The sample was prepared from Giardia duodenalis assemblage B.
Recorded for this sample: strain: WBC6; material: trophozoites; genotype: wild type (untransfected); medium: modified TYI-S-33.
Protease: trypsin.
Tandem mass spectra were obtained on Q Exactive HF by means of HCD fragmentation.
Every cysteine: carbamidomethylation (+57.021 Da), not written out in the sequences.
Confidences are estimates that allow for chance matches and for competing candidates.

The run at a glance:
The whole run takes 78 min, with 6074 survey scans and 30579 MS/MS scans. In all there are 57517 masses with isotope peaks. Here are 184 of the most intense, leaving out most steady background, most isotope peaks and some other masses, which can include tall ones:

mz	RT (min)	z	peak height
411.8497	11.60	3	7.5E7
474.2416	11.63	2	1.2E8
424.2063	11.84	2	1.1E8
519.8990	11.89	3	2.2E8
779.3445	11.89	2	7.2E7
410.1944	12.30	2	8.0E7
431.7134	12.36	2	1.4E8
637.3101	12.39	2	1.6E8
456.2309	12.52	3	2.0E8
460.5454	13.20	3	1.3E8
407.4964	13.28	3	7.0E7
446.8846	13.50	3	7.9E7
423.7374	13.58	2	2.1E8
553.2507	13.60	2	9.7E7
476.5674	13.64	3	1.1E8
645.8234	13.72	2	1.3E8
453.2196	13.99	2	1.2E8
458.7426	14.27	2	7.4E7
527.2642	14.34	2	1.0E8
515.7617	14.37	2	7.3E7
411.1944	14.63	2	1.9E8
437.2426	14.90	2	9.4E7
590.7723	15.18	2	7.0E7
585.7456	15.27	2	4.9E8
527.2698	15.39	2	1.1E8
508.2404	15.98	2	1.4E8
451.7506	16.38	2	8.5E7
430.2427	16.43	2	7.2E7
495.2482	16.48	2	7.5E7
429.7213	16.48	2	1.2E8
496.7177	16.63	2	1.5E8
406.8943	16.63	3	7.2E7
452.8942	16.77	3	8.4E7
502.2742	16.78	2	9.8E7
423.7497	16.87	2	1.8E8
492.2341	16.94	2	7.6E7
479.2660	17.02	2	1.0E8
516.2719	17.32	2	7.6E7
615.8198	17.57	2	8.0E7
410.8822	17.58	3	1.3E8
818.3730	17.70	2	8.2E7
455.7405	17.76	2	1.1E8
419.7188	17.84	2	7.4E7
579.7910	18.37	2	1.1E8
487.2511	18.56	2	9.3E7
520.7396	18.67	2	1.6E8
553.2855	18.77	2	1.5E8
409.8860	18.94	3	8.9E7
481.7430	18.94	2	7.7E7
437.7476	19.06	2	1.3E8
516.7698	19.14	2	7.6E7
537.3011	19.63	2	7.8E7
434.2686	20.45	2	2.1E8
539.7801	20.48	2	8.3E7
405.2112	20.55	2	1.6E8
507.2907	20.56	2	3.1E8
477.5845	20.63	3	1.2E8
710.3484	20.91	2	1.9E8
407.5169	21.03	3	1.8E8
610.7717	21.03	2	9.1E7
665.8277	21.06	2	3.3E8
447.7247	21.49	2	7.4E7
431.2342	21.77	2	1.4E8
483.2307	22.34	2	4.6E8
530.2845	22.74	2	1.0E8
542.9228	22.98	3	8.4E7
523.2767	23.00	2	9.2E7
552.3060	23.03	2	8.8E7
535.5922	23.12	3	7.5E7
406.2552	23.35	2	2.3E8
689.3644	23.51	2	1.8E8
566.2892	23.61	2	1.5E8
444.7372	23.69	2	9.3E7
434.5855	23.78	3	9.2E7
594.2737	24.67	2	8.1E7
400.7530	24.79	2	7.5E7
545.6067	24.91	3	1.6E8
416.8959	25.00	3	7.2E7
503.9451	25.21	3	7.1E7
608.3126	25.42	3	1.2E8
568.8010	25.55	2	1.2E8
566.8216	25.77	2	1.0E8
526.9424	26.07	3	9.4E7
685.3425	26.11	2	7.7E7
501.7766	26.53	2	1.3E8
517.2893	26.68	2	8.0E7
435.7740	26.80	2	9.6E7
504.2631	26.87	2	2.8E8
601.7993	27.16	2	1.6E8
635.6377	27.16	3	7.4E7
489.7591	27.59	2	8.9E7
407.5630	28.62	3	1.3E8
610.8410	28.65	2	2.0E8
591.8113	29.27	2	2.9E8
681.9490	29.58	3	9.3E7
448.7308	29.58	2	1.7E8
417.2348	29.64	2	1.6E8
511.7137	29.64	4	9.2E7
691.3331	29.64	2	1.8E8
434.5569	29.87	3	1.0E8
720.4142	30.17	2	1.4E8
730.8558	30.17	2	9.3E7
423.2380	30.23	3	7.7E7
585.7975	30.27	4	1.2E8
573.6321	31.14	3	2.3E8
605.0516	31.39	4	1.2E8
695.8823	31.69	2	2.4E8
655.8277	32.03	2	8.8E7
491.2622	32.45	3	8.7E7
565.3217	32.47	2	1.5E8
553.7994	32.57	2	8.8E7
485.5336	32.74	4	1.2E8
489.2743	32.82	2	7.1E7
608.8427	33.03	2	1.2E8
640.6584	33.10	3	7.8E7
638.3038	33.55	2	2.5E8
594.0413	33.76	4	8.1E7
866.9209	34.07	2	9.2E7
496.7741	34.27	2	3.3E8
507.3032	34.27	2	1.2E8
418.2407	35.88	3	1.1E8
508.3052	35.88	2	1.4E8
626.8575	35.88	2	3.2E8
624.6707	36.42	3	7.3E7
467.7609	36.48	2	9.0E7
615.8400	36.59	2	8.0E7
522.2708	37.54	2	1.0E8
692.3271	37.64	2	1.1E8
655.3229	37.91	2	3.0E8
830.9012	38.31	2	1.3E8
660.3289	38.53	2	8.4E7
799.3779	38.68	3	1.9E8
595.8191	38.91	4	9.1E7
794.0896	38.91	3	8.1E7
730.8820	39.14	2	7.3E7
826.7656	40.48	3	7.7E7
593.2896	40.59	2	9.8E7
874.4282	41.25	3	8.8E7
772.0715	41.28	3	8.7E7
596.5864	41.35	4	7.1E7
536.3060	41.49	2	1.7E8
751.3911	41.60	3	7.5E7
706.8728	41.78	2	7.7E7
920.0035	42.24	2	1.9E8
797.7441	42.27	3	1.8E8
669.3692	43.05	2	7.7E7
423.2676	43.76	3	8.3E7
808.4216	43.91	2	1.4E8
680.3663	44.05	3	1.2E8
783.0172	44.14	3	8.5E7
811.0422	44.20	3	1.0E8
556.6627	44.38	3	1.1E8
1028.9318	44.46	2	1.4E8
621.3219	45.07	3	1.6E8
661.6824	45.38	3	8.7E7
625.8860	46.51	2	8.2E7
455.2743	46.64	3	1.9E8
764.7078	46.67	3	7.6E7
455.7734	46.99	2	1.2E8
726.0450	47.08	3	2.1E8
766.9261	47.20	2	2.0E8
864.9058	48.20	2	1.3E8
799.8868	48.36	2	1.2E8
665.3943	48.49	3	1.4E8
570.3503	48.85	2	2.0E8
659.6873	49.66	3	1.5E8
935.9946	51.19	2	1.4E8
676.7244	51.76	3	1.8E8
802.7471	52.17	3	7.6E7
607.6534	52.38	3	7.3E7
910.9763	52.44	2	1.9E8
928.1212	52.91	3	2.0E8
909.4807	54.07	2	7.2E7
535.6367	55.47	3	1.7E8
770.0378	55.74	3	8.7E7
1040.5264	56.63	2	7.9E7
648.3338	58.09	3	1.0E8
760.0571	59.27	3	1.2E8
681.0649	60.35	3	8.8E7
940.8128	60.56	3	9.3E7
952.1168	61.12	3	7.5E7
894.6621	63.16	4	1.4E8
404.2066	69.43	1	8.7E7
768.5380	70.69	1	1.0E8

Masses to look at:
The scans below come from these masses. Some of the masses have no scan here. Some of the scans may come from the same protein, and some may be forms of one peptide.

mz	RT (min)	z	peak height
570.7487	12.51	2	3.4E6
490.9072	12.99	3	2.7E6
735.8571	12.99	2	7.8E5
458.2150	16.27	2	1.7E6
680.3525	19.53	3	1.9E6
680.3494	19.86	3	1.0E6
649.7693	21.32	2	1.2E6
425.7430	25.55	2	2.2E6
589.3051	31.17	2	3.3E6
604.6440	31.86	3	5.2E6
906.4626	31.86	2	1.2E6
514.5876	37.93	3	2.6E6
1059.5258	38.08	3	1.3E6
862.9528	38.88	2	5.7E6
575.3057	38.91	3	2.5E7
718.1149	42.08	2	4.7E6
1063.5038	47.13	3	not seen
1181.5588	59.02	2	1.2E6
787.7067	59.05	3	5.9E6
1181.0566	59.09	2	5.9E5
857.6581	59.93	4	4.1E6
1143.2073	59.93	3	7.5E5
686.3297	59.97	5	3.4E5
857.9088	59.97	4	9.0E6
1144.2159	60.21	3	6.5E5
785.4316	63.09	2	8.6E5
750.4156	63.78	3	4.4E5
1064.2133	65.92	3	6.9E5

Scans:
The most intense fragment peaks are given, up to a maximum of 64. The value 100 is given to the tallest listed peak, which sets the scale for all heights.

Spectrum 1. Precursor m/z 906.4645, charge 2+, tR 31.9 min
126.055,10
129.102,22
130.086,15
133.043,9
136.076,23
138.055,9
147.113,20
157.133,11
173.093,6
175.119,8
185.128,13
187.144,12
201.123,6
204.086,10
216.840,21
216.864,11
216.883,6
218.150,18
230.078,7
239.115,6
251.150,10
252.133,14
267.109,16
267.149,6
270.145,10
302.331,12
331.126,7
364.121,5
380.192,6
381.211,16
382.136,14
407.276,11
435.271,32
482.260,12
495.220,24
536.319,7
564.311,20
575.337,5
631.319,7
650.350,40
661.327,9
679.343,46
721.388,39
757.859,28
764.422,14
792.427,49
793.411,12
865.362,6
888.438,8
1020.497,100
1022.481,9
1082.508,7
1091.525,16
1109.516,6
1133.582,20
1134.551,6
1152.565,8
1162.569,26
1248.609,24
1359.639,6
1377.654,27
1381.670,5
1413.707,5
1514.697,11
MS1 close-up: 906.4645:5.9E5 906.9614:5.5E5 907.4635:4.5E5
What it could be:
1. ALIHEDLPSDAPATYAK (confidence 99%)
Identified fragments:
1020.50: y10
792.43: b7
679.34: b6
650.35: y6
721.39: y7
435.27: b4
757.86: y14^2+
1377.65: y13
1162.57: b11
495.22: internal IHED
1248.61: y12
136.08: Imm-Y
129.10: y1-18
564.31: b5
1133.58: y11
147.11: y1
218.15: y2
381.21: y3
1091.53: b10
267.11: internal HE
130.09: y1-17
252.13: internal PAT-18
382.14: internal HED
185.13: b2
482.26: y4
407.28: a4
157.13: a2
1514.70: y14
251.15: internal IH
270.15: internal PAT
661.33: b6-18
536.32: a5
201.12: y2-17
173.09: internal AT
1359.64: y13-18
380.19: internal IHE
239.12: internal HE-28
1413.71: b14-18

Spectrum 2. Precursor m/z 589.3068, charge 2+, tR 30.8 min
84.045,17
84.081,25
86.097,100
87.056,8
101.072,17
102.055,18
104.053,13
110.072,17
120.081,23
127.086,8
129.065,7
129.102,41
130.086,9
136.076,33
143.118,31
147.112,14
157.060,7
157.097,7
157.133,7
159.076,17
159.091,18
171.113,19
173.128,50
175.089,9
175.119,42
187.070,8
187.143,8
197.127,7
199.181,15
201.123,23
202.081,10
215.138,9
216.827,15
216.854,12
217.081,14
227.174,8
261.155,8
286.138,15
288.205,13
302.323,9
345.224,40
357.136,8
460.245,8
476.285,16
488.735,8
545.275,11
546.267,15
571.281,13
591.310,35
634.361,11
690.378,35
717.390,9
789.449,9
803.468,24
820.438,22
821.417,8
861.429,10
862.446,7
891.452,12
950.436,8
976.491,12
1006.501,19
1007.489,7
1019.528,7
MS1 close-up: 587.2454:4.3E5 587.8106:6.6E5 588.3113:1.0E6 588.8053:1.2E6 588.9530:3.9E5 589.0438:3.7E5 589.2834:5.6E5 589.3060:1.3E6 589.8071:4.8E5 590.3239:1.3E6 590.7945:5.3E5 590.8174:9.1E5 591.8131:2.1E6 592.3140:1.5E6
What it could be:
1. ASSELVDSLTR (confidence 99%)
Identified fragments:
86.10: Imm-L/I
175.12: y1
591.31: y5
690.38: y6
803.47: y7
102.06: Imm-E
159.08: b2
84.05: Imm-E-18
476.29: y4
545.28: y10-17^2+
357.14: b4-18
1019.53: y9

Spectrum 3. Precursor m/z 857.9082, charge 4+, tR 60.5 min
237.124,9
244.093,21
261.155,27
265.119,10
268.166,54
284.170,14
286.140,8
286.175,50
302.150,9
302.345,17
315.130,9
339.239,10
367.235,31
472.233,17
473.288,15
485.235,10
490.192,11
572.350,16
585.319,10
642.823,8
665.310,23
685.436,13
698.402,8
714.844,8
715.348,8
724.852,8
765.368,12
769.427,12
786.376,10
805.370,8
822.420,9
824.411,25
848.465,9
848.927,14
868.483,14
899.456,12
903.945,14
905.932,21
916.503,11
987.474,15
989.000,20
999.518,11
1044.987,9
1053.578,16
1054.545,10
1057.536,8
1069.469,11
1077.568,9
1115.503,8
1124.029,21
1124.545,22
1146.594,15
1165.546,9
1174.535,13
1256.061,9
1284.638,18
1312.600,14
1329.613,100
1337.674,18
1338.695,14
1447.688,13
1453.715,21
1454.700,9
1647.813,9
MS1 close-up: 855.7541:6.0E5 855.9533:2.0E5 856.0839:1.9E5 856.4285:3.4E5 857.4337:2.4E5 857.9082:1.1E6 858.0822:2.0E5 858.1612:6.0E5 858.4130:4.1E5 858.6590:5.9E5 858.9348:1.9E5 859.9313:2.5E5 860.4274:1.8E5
What it could be:
1. GIDQAFATIYTGTDYYSLYCAHFALLGMHK via the M+1 peak (confidence 99%)
Identified fragments:
268.17: internal ATI-18
286.18: internal ATI
824.41: y14^2+
905.93: y15^2+
1124.03: y19^2+
1284.64: y11
472.23: y4
1053.58: y9
987.47: y16^2+
284.17: y2
1312.60: y22^2+
1447.69: y12
1174.54: y20^2+
899.46: b9-18
769.43: y7
916.50: y8
485.24: b5
585.32: y5
786.38: b8-18
315.13: internal DQA
1165.55: y20-18^2+
1044.99: y17^2+
302.15: internal LGM
1256.06: y21^2+
1454.70: b14
1647.81: y14
698.40: y6
1115.50: y19-17^2+
642.82: y11^2+
286.14: b3

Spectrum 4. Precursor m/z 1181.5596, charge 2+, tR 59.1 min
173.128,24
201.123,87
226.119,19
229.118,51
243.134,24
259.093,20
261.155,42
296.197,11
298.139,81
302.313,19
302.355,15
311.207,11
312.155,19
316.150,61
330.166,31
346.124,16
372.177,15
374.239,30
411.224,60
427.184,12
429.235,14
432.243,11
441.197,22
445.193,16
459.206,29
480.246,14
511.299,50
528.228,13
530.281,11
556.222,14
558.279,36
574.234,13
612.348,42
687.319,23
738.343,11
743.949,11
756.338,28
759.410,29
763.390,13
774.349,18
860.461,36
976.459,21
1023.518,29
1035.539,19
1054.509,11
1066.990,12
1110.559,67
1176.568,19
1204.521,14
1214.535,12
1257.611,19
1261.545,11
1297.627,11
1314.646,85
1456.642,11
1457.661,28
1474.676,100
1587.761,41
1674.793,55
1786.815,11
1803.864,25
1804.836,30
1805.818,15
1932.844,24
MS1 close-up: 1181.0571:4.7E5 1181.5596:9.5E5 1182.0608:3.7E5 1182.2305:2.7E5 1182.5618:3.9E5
What it could be:
1. DISLEESLCGFSYTFTHLNK via the M+1 peak (confidence 99%)
Identified fragments:
1474.68: y12
201.12: a2
1314.65: y11
298.14: b3-18
1110.56: y9
316.15: b3
411.22: b4-18
1674.79: y14
229.12: b2
511.30: y4
612.35: y5
261.16: y2
1587.76: y13
558.28: b5
860.46: y7
330.17: internal SLE
374.24: y3
459.21: internal SLEE
759.41: y6
1023.52: y8
756.34: b7-18
1457.66: y12-17
243.13: internal LE
687.32: b6
259.09: internal EE
312.16: internal SLE-18
1257.61: y10
774.35: b7
346.12: internal EES
372.18: internal LEE
429.24: b4
1066.99: y18^2+
1297.63: y11-17
530.28: a5
1786.82: y15-17

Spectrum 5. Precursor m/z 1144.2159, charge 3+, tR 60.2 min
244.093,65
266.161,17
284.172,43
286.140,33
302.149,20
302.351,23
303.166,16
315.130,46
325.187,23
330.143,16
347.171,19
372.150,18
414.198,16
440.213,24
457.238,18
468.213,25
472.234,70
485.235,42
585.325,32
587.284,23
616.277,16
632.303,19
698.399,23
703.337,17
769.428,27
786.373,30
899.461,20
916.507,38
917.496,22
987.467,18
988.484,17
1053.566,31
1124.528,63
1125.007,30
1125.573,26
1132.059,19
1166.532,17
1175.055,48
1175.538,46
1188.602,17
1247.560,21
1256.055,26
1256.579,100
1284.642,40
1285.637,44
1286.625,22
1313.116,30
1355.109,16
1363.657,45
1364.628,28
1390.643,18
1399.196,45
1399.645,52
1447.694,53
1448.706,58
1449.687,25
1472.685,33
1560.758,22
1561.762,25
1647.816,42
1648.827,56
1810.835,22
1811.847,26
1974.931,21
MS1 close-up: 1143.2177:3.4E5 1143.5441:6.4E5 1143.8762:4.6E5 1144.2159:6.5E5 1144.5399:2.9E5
What it could be:
1. GIDQAFATIYTGTDYYSLYCAHFALLGMHK via the M+3 peak (confidence 99%)
Identified fragments:
472.23: y4
1448.71: y12 isotope
1648.83: y14 isotope
1447.69: y12
315.13: internal DQA
1285.64: y11 isotope
284.17: y2
1647.82: y14
485.24: b5
1284.64: y11
916.51: y8
286.14: b3
585.33: y5
1053.57: y9
786.37: b8-18
769.43: y7
1561.76: y13 isotope
468.21: b5-17
698.40: y6
1560.76: y13
1247.56: b22-18^2+
899.46: b9-18
347.17: internal QAF
632.30: b6
987.47: y16^2+
457.24: a5
266.16: y2-18
703.34: b7
414.20: b4

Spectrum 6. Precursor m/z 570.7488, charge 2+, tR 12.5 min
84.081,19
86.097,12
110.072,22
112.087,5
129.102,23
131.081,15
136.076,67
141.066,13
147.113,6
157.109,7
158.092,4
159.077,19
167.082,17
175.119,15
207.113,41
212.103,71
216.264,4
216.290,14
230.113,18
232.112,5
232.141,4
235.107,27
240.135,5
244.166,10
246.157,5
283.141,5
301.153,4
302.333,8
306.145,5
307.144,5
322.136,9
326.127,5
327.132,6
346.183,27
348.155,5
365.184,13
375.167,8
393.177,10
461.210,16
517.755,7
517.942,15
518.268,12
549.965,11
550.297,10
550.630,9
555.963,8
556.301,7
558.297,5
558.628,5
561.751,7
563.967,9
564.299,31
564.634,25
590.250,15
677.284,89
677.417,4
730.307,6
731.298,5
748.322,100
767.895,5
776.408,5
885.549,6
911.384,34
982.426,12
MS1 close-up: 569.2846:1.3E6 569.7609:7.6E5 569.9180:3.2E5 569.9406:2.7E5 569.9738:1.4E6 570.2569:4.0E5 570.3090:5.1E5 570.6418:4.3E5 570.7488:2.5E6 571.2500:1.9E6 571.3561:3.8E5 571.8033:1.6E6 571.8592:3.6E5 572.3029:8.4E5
What it could be:
1. ASAYASEDNGR (confidence 99%)
Identified fragments:
748.32: y7
677.28: y6
212.10: b3-18
136.08: Imm-Y
207.11: internal AY-28
911.38: y8
346.18: y3
235.11: internal AY
159.08: b2
230.11: b3
461.21: y4
590.25: y5
175.12: y1
131.08: a2
365.18: a4
141.07: b2-18
982.43: y9
393.18: b4
375.17: b4-18
157.11: y1-18
730.31: y7-18
731.30: y7-17
112.09: Imm-R-17
306.15: internal AYA
158.09: y1-17
232.14: y2

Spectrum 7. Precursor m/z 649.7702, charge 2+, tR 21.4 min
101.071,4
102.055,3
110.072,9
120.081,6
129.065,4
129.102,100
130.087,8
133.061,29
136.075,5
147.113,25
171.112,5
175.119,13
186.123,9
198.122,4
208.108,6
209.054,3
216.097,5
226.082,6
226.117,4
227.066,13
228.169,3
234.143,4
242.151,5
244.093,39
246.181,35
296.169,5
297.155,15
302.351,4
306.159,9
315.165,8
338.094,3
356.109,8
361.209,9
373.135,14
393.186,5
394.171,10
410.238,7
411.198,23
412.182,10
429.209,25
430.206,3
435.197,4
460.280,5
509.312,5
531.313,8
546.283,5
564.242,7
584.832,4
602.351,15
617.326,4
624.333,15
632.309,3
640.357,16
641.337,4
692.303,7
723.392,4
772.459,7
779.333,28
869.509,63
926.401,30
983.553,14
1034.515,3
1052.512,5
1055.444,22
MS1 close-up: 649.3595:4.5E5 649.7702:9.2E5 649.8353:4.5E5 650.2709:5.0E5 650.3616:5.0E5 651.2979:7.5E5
What it could be:
1. DQEFSQEEMR (confidence 99%)
Identified fragments:
244.09: b2
926.40: y7
779.33: y6
1055.44: y8
373.14: b3
227.07: b2-17
175.12: y1
306.16: y2
356.11: b3-17
692.30: y5
564.24: y4
226.08: b2-18
120.08: Imm-F
216.10: a2
435.20: y3
101.07: Imm-Q
102.06: Imm-E
Further peaks fit a co-eluting peptide: EGKNPGIAAVDVK [z=2] - y1 147.11, y2 246.18, b3 315.17, y3 361.21, b4 429.21, y5 531.31, y6 602.35, y8 772.46, y9 869.51, y10 983.55

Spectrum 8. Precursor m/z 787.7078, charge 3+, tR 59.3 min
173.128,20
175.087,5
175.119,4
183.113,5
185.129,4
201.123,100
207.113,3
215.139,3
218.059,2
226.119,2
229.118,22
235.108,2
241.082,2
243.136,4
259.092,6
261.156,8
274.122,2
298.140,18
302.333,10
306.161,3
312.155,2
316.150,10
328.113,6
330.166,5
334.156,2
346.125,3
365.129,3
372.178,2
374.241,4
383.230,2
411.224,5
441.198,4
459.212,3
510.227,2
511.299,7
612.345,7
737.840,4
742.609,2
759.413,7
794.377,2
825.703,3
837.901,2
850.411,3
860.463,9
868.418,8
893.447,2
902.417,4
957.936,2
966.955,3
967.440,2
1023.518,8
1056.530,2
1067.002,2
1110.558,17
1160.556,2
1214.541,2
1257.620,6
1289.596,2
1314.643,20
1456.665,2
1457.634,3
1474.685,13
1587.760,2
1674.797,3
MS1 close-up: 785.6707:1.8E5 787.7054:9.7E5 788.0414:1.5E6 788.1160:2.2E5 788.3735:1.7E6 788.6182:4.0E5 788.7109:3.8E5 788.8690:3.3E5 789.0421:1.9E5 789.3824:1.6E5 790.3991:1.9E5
What it could be:
1. DISLEESLCGFSYTFTHLNK (confidence 99%)
Identified fragments:
201.12: a2
229.12: b2
1314.64: y11
298.14: b3-18
1110.56: y9
1474.69: y12
316.15: b3
860.46: y7
1023.52: y8
261.16: y2
759.41: y6
612.35: y5
511.30: y4
1257.62: y10
328.11: internal EES-18
259.09: internal EE
411.22: b4-18
330.17: internal SLE
374.24: y3
737.84: y12^2+
243.14: internal LE
902.42: y15^2+
459.21: internal SLEE
215.14: internal LE-28
365.13: internal CGF
207.11: internal FS-28
1674.80: y14
346.13: internal EES
312.16: internal SLE-18
218.06: internal CG
837.90: y14^2+
794.38: y13^2+
1067.00: y18^2+
241.08: internal EE-18
1587.76: y13
372.18: internal LEE
274.12: internal LC
957.94: y16-18^2+
1456.67: y12-18
235.11: internal FS

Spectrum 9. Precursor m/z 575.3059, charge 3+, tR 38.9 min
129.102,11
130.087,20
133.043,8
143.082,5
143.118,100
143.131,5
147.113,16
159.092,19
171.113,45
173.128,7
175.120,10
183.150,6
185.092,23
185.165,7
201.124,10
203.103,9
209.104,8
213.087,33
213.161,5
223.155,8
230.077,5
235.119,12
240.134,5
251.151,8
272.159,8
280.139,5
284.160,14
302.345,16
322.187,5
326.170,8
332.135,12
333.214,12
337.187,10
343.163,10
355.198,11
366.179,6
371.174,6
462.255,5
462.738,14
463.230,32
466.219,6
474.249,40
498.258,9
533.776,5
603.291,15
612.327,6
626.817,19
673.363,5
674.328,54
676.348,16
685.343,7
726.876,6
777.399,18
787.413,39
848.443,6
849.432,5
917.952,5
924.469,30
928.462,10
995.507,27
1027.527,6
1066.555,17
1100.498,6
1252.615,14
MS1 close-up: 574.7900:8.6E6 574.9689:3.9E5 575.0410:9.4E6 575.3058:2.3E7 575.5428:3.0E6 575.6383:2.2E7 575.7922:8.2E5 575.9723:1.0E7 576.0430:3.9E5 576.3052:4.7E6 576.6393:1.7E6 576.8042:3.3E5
What it could be:
1. AVTTVWAAHIAEPAMR (confidence 99%)
Identified fragments:
143.12: a2
674.33: y6
171.11: b2
474.25: y4
787.41: y7
924.47: y8
995.51: y9
185.09: internal TT-18
159.09: Imm-W
626.82: y11^2+
777.40: y14^2+
1066.56: y10
676.35: y12^2+
603.29: y5
462.74: y8^2+
1252.62: y11
355.20: b4-18
201.12: internal VT
175.12: y1
203.10: internal TT
498.26: y9^2+
209.10: internal AH
223.16: internal HI-28
251.15: internal HI
272.16: b3
173.13: internal VT-28
726.88: y13^2+
466.22: internal WAAH
143.08: internal AA
533.78: y10^2+
280.14: internal AAH
322.19: internal AHI
Further peaks fit a co-eluting peptide: HPDIPICIHLDHGDTLESVK [z=4] - y1 147.11, b2 235.12, y3 333.21, y4 462.26, b4 463.23, b6 673.36

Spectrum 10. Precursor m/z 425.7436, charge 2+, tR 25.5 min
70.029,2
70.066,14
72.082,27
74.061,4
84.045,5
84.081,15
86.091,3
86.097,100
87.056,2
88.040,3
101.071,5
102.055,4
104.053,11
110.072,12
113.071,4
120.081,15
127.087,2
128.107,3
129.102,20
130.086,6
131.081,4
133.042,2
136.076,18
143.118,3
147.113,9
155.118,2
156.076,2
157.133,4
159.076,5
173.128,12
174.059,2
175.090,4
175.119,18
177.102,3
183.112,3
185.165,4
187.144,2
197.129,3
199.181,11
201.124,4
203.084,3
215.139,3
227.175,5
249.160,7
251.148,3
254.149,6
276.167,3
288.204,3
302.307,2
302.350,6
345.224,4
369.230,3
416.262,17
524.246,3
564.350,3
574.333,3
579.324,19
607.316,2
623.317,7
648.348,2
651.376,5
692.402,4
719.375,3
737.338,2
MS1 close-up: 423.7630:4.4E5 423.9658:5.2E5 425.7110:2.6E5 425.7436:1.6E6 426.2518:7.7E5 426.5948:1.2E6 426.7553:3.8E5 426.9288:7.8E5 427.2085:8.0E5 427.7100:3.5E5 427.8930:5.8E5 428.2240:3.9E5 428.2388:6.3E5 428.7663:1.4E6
What it could be:
1. ASLYAGIR (confidence 99%)
Identified fragments:
86.10: Imm-L/I
579.32: y5
136.08: Imm-Y
175.12: y1
416.26: y4
173.13: internal SL-28
254.15: b3-18
159.08: b2
692.40: y6
201.12: internal SL
345.22: y3
131.08: a2
183.11: internal SL-18
288.20: y2

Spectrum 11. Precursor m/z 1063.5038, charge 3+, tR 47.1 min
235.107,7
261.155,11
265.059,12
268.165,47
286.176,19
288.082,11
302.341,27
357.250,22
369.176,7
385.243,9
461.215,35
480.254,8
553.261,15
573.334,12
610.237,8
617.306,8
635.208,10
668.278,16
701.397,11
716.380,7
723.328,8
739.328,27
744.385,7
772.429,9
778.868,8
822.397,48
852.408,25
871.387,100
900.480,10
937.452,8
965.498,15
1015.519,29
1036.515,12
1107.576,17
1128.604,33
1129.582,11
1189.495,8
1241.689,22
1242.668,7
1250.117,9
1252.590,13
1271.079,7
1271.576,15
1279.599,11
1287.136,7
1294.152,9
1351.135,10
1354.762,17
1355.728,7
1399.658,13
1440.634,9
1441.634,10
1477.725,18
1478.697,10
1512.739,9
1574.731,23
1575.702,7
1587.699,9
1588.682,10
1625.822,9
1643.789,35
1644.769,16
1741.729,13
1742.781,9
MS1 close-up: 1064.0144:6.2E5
What it could be:
1. DGDAEDSSQNSTGNDKNVLLLDQAQGLLDR (confidence 90%)
Identified fragments:
1128.60: y10
1015.52: y9
1241.69: y11
1354.76: y12
573.33: y5
288.08: b3
701.40: y6
900.48: y8
772.43: y7

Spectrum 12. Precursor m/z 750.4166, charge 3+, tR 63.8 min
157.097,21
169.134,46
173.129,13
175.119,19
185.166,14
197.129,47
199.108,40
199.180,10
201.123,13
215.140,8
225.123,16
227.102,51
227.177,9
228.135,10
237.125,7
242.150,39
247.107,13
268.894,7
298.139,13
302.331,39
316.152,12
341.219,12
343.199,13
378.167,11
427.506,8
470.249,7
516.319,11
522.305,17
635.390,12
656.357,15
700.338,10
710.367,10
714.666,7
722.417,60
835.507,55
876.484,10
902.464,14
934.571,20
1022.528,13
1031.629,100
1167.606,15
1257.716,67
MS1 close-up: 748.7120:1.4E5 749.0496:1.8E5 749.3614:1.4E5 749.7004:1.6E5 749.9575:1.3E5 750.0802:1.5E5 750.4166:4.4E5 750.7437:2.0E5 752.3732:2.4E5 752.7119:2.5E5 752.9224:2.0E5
What it could be:
1. LQVSEVYTAPEPVISLFLSR via the M+1 peak (confidence 99%)
Identified fragments:
1031.63: y9
1257.72: y11
722.42: y6
835.51: y7
227.10: internal PE
197.13: internal PV
169.13: internal PV-28
199.11: internal PE-28
242.15: b2
934.57: y8
175.12: y1
522.31: y4
225.12: b2-17
656.36: b6
902.46: b8-18
173.13: internal IS-28
201.12: internal IS
298.14: internal APE
341.22: b3
316.15: internal VSE
635.39: y5
516.32: y9^2+
228.14: internal QV

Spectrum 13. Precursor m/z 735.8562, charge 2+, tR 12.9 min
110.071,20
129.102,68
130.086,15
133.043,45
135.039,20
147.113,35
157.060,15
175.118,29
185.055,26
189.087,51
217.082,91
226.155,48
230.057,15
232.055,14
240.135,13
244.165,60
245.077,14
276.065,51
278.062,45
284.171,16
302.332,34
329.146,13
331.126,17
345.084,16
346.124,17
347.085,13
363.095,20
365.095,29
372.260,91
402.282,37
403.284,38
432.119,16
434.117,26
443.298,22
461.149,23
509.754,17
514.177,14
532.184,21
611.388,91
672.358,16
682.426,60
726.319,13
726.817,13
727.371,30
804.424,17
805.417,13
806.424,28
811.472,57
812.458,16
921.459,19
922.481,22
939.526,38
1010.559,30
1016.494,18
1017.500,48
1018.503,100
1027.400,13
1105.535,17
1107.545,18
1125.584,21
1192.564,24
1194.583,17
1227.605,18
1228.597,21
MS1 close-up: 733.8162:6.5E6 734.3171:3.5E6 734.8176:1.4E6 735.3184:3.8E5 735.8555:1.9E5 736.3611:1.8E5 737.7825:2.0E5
What it could be:
1. SEEDAQEAPAAPKK (confidence 98%)
Identified fragments:
217.08: b2
372.26: y3
611.39: y6
129.10: y1-18
682.43: y7
811.47: y8
189.09: a2
939.53: y9
147.11: y1
1010.56: y10
461.15: b4
443.30: y4
532.18: b5
1125.58: y11
346.12: b3
130.09: y1-17
514.18: b5-18
329.15: internal AQE
240.14: internal APA

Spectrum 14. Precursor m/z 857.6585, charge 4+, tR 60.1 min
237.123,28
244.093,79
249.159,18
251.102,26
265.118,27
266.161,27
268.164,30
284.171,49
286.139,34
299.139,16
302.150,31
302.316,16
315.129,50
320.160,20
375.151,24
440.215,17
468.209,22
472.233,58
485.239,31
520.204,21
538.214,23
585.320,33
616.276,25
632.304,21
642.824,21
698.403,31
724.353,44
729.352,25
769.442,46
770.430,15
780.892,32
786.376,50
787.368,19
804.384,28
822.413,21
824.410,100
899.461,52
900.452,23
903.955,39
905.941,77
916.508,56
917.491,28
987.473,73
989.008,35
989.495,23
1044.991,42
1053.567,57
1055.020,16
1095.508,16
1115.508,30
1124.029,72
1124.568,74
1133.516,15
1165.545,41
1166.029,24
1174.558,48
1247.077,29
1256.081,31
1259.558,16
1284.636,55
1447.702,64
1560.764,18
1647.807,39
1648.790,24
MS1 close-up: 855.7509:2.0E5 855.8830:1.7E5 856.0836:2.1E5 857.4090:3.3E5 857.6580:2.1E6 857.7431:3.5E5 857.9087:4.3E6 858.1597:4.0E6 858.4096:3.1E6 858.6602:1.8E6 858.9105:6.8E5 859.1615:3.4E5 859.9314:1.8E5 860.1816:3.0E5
What it could be:
1. GIDQAFATIYTGTDYYSLYCAHFALLGMHK (confidence 99%)
Identified fragments:
824.41: y14^2+
244.09: internal DQ
905.94: y15^2+
987.47: y16^2+
1124.03: y19^2+
1447.70: y12
472.23: y4
1053.57: y9
916.51: y8
1284.64: y11
899.46: b9-18
315.13: internal DQA
786.38: b8-18
284.17: y2
1174.56: y20^2+
769.44: y7
724.35: y12^2+
1044.99: y17^2+
1165.55: y20-18^2+
1647.81: y14
286.14: b3
585.32: y5
780.89: y13^2+
485.24: b5
1256.08: y21^2+
302.15: internal FAT-18
698.40: y6
1115.51: y19-17^2+
1247.08: y21-18^2+
804.38: b8
237.12: internal YT-28
266.16: y2-18
265.12: internal YT
251.10: internal YS
1166.03: y20-17^2+
375.15: internal TGTD
900.45: b9-17
468.21: b5-17
642.82: y11^2+
632.30: b6
320.16: internal FAT
787.37: b8-17
1560.76: y13
1095.51: y18^2+

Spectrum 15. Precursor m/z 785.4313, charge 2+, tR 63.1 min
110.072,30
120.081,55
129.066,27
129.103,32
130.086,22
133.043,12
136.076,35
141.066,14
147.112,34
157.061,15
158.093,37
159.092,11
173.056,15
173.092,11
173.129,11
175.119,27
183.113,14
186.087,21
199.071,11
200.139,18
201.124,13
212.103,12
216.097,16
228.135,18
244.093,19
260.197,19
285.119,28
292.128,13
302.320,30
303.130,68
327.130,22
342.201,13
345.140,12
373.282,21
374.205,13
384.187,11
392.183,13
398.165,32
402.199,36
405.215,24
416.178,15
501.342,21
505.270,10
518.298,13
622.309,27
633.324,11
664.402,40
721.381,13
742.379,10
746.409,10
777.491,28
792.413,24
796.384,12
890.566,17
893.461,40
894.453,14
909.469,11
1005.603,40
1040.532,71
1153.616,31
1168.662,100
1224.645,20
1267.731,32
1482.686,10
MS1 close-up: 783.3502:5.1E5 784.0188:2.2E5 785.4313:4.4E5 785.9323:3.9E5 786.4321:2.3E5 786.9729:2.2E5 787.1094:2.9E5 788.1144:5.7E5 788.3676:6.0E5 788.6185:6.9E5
What it could be:
1. SSQVYDILYQILK (confidence 99%)
Identified fragments:
1168.66: y9
303.13: b3
1005.60: y8
664.40: y5
402.20: b4
136.08: Imm-Y
147.11: y1
129.10: y1-18
1267.73: y10
285.12: b3-18
777.49: y6
405.22: internal LYQ
130.09: y1-17
373.28: y3
501.34: y4
260.20: y2
890.57: y7
157.06: b2-18
392.18: internal YDI
374.21: a4
342.20: internal DIL
518.30: internal ILYQ
384.19: b4-18
505.27: internal YDIL

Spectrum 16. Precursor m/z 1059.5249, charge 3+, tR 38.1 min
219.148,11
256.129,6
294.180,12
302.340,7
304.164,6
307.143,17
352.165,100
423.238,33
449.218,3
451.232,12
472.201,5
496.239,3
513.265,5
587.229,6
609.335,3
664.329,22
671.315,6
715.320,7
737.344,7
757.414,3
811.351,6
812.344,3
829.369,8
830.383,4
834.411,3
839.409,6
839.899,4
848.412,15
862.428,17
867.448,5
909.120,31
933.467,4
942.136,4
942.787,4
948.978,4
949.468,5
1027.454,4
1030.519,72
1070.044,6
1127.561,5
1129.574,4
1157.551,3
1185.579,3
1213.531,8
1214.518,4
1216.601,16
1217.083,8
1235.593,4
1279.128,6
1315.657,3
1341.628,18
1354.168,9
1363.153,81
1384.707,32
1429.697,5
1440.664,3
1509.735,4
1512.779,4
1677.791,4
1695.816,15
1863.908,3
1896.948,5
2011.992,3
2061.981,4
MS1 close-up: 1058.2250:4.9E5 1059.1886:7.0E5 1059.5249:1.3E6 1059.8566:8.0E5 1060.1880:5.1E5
What it could be: none found

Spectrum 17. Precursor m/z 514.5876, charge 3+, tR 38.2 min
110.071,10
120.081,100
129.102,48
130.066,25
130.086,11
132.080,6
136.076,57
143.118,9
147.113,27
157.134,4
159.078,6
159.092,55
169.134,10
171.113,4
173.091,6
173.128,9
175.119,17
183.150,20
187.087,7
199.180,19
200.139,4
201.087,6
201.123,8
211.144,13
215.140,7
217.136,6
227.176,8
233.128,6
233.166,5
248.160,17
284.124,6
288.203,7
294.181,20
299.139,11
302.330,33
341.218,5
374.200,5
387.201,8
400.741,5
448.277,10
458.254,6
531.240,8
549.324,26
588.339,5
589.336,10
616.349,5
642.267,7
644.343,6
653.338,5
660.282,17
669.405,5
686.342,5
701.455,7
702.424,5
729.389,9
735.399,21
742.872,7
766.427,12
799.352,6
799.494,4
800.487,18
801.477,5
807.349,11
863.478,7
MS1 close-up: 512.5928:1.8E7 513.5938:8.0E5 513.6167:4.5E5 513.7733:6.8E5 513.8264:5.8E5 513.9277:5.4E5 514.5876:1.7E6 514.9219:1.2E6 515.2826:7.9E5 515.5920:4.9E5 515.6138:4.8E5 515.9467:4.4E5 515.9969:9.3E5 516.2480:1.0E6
What it could be:
1. KEASDEFWTSLTK (confidence 99%)
Identified fragments:
120.08: Imm-F
159.09: Imm-W
129.10: y1-18
147.11: y1
549.32: y5
735.40: y6
660.28: b6
248.16: y2
130.09: y1-17
807.35: b7
448.28: y4
531.24: b5
642.27: b6-18

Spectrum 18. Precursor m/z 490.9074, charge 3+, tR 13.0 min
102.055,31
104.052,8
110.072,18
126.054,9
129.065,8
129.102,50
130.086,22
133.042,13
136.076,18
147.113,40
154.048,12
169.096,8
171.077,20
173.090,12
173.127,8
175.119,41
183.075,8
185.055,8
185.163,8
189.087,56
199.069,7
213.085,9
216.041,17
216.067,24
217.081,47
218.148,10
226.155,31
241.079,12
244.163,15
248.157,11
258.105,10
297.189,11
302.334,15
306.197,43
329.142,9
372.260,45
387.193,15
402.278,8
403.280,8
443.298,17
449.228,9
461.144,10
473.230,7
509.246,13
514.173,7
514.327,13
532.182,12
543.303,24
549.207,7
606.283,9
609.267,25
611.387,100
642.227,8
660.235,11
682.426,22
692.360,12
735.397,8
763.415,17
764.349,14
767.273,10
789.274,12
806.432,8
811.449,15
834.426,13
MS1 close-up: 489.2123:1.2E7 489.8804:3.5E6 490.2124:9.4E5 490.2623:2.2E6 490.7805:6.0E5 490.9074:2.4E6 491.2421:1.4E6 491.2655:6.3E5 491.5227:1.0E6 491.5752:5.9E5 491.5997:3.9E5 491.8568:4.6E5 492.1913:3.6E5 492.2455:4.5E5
Same neutral mass as scan 13, at another charge and at about the same time. Shared peaks include scan 13's b2, b5, y1, y3, y4, y6 and y7.
What it could be:
1. SEEDAQEAPAAPKK (confidence 99%)
Identified fragments:
611.39: y6
189.09: a2
129.10: y1-18
217.08: b2
372.26: y3
306.20: y6^2+
147.11: y1
226.16: internal PK
102.06: Imm-E
130.09: y1-17
682.43: y7
443.30: y4
532.18: b5
169.10: internal AP
514.17: b5-18
199.07: b2-18

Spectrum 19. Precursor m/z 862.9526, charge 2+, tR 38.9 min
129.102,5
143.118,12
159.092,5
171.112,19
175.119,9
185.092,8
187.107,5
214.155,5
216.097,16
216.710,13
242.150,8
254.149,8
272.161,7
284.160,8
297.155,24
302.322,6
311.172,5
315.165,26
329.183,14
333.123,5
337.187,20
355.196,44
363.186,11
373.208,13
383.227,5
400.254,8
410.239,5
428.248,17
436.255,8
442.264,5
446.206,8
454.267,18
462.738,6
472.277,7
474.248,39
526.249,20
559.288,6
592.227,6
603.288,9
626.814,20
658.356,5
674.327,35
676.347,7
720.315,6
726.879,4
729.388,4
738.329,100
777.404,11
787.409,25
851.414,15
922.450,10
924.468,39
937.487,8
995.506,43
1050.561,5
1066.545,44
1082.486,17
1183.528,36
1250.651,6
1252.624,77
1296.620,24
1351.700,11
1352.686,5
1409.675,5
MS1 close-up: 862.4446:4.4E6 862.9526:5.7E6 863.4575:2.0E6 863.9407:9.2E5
What it could be:
1. AVTTVWAAHIAEPAMR via the M+1 peak (confidence 99%)
Identified fragments:
1252.62: y11
355.20: b4-18
1066.55: y10
995.51: y9
474.25: y4
924.47: y8
674.33: y6
787.41: y7
626.81: y11^2+
171.11: b2
454.27: b5-18
373.21: b4
143.12: a2
777.40: y14^2+
1351.70: y12
175.12: y1
603.29: y5
254.15: b3-18
937.49: b9
272.16: b3
676.35: y12^2+
472.28: b5
1250.65: b12
462.74: y8^2+
658.36: b6
1050.56: b10
159.09: Imm-W
726.88: y13^2+
729.39: b7

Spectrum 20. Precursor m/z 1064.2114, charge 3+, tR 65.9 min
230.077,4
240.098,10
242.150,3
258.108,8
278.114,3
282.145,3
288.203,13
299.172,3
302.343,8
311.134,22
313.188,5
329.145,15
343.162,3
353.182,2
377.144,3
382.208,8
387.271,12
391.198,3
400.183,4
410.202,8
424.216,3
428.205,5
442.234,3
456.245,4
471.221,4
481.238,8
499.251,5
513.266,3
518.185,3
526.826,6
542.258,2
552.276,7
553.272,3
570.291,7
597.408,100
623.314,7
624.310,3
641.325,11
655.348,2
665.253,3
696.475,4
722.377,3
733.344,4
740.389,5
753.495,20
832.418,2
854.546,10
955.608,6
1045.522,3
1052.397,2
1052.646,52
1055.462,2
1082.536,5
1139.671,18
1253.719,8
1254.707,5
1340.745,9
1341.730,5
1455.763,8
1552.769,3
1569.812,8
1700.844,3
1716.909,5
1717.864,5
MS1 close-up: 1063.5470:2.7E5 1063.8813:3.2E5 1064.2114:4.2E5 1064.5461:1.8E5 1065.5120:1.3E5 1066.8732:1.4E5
What it could be:
1. EQAVAAAVDN[Deamidated]LYNLFNDSNSPTTGVPIVLR via the M+1 peak (confidence 40%)
2. EQAVAAAVDNLYNLFNDSNSPTTGVPIVLR via the M+2 peak (confidence 35%)
3. EQAVAAAVDNLYN[Deamidated]LFNDSNSPTTGVPIVLR via the M+1 peak (confidence 10%)
The extra dalton could be deamidation or an isotope peak.
Identified fragments for the leading candidate:
597.41: y5
1052.65: y10
311.13: b3-18
753.50: y7
1139.67: y11
329.15: b3
288.20: y2
387.27: y3
641.33: b7
240.10: b2-18
854.55: y8
1340.75: y13
410.20: b4-18
258.11: b2
1253.72: y12
1569.81: y15
481.24: b5-18
552.28: b6-18
623.31: b7-18
570.29: b6
526.83: y10^2+
499.25: b5
313.19: internal AVAA
740.39: b8
400.18: internal NSPT
696.48: y6
230.08: internal ND
456.25: internal PTTGV
278.11: internal YN
242.15: internal AVA
391.20: internal LYN
1045.52: y19-17^2+
722.38: b8-18
377.14: internal FND
299.17: internal QAV

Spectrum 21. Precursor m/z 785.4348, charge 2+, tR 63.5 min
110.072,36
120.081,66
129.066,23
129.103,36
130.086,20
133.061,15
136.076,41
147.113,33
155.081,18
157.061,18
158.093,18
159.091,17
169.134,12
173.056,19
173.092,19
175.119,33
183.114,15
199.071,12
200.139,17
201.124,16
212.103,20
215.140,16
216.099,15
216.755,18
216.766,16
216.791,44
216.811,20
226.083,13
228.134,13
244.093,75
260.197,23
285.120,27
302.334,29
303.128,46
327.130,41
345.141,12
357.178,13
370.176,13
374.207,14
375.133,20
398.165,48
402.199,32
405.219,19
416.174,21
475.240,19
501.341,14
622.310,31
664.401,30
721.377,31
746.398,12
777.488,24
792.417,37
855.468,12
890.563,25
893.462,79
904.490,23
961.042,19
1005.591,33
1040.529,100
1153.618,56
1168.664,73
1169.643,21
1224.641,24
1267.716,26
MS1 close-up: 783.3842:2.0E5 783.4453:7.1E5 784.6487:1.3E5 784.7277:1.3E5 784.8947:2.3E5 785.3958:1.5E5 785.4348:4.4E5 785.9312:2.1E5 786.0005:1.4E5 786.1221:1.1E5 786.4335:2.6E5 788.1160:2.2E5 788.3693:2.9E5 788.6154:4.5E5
Same precursor as scan 15 and at about the same time. Recurring here: that scan's y2, y4, y5, y6, y7, y8, y9 and y10.
What it could be:
1. SSQVYDILYQILK (confidence 90%)
Identified fragments:
1168.66: y9
303.13: b3
136.08: Imm-Y
129.10: y1-18
147.11: y1
1005.59: y8
402.20: b4
664.40: y5
285.12: b3-18
1267.72: y10
890.56: y7
777.49: y6
260.20: y2
130.09: y1-17
157.06: b2-18
501.34: y4

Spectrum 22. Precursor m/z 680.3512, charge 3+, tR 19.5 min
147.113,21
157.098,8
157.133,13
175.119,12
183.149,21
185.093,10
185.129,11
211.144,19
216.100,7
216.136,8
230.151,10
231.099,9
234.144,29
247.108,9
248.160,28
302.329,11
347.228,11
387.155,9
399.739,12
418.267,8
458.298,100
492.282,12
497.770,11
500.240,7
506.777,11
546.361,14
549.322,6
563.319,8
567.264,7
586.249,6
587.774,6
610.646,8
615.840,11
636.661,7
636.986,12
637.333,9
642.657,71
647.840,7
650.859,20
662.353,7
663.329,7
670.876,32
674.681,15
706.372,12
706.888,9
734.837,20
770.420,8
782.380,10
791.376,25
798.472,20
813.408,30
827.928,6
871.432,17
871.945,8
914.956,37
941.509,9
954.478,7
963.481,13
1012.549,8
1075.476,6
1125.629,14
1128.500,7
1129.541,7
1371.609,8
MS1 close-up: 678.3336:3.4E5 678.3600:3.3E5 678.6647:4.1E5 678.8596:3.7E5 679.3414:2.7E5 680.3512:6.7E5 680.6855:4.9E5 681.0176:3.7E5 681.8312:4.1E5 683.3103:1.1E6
What it could be:
1. LPSSDQAGGKDANPKDPLTK (confidence 99%)
Identified fragments:
458.30: y4
642.66: y19^3+
914.96: y18^2+
248.16: y2
791.38: b16^2+
183.15: a2
147.11: y1
798.47: y7
211.14: b2
871.43: y17^2+
674.68: p-17^3+
963.48: y19^2+
492.28: y9^2+
706.37: y14^2+
399.74: y7^2+
782.38: b16-18^2+
185.09: internal PS
230.15: y2-18
157.10: internal PS-28
662.35: y13-17^2+
500.24: b5
954.48: y19-18^2+
586.25: internal PSSDQA
827.93: y16^2+
Further peaks fit a co-eluting peptide: LIRDEADKALSK [z=2] - y2 234.14, y3 347.23, y4 418.27, y5 546.36, b7 813.41, b8 941.51, b10 1125.63

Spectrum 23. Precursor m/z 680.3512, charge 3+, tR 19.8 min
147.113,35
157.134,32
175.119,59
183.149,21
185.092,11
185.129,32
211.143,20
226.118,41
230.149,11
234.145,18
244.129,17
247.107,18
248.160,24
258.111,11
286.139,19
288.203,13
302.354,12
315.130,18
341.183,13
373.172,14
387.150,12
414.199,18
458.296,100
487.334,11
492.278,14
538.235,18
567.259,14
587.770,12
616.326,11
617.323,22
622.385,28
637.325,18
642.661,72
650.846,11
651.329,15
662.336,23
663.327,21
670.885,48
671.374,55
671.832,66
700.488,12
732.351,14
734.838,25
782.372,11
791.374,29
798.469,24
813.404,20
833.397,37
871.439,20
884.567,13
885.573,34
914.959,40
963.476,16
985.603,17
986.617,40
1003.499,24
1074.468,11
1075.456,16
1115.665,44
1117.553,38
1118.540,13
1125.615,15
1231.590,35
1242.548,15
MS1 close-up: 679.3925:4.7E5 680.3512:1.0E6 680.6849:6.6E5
Same precursor as scan 22 and at about the same time. The peaks in common include scan 22's y1, y2, y4, y7, y9^2+, y17^2+, y18^2+ and y19^2+.
What it could be:
1. LPSSDQAGGKDANPKDPLTK (confidence 90%)
Identified fragments:
458.30: y4
914.96: y18^2+
147.11: y1
791.37: b16^2+
248.16: y2
798.47: y7
183.15: a2
211.14: b2
871.44: y17^2+
315.13: internal DQA
963.48: y19^2+
492.28: y9^2+
341.18: internal PKD
387.15: internal PSSD
230.15: y2-18
782.37: b16-18^2+

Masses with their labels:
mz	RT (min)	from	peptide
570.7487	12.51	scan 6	ASAYASEDNGR
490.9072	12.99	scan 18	SEEDAQEAPAAPKK
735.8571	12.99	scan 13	SEEDAQEAPAAPKK
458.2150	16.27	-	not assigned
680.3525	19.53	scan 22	LPSSDQAGGKDANPKDPLTK
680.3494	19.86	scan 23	LPSSDQAGGKDANPKDPLTK
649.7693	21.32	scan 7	DQEFSQEEMR
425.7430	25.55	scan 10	ASLYAGIR
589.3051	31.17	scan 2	ASSELVDSLTR
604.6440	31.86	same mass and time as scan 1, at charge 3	ALIHEDLPSDAPATYAK
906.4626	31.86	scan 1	ALIHEDLPSDAPATYAK
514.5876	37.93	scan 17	KEASDEFWTSLTK
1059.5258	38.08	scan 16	not assigned
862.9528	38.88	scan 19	AVTTVWAAHIAEPAMR via the M+1 peak
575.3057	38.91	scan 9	AVTTVWAAHIAEPAMR
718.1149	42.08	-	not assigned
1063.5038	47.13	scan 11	DGDAEDSSQNSTGNDKNVLLLDQAQGLLDR
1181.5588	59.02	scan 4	DISLEESLCGFSYTFTHLNK via the M+1 peak
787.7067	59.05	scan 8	DISLEESLCGFSYTFTHLNK
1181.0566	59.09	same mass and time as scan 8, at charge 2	DISLEESLCGFSYTFTHLNK
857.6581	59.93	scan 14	GIDQAFATIYTGTDYYSLYCAHFALLGMHK
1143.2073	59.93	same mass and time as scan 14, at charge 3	GIDQAFATIYTGTDYYSLYCAHFALLGMHK
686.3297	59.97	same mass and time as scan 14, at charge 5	GIDQAFATIYTGTDYYSLYCAHFALLGMHK
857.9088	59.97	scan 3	GIDQAFATIYTGTDYYSLYCAHFALLGMHK via the M+1 peak
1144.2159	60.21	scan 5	GIDQAFATIYTGTDYYSLYCAHFALLGMHK via the M+3 peak
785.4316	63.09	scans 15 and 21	SSQVYDILYQILK
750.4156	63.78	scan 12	LQVSEVYTAPEPVISLFLSR via the M+1 peak
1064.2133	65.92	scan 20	EQAVAAAVDN[Deamidated]LYNLFNDSNSPTTGVPIVLR via the M+1 peak (uncertain)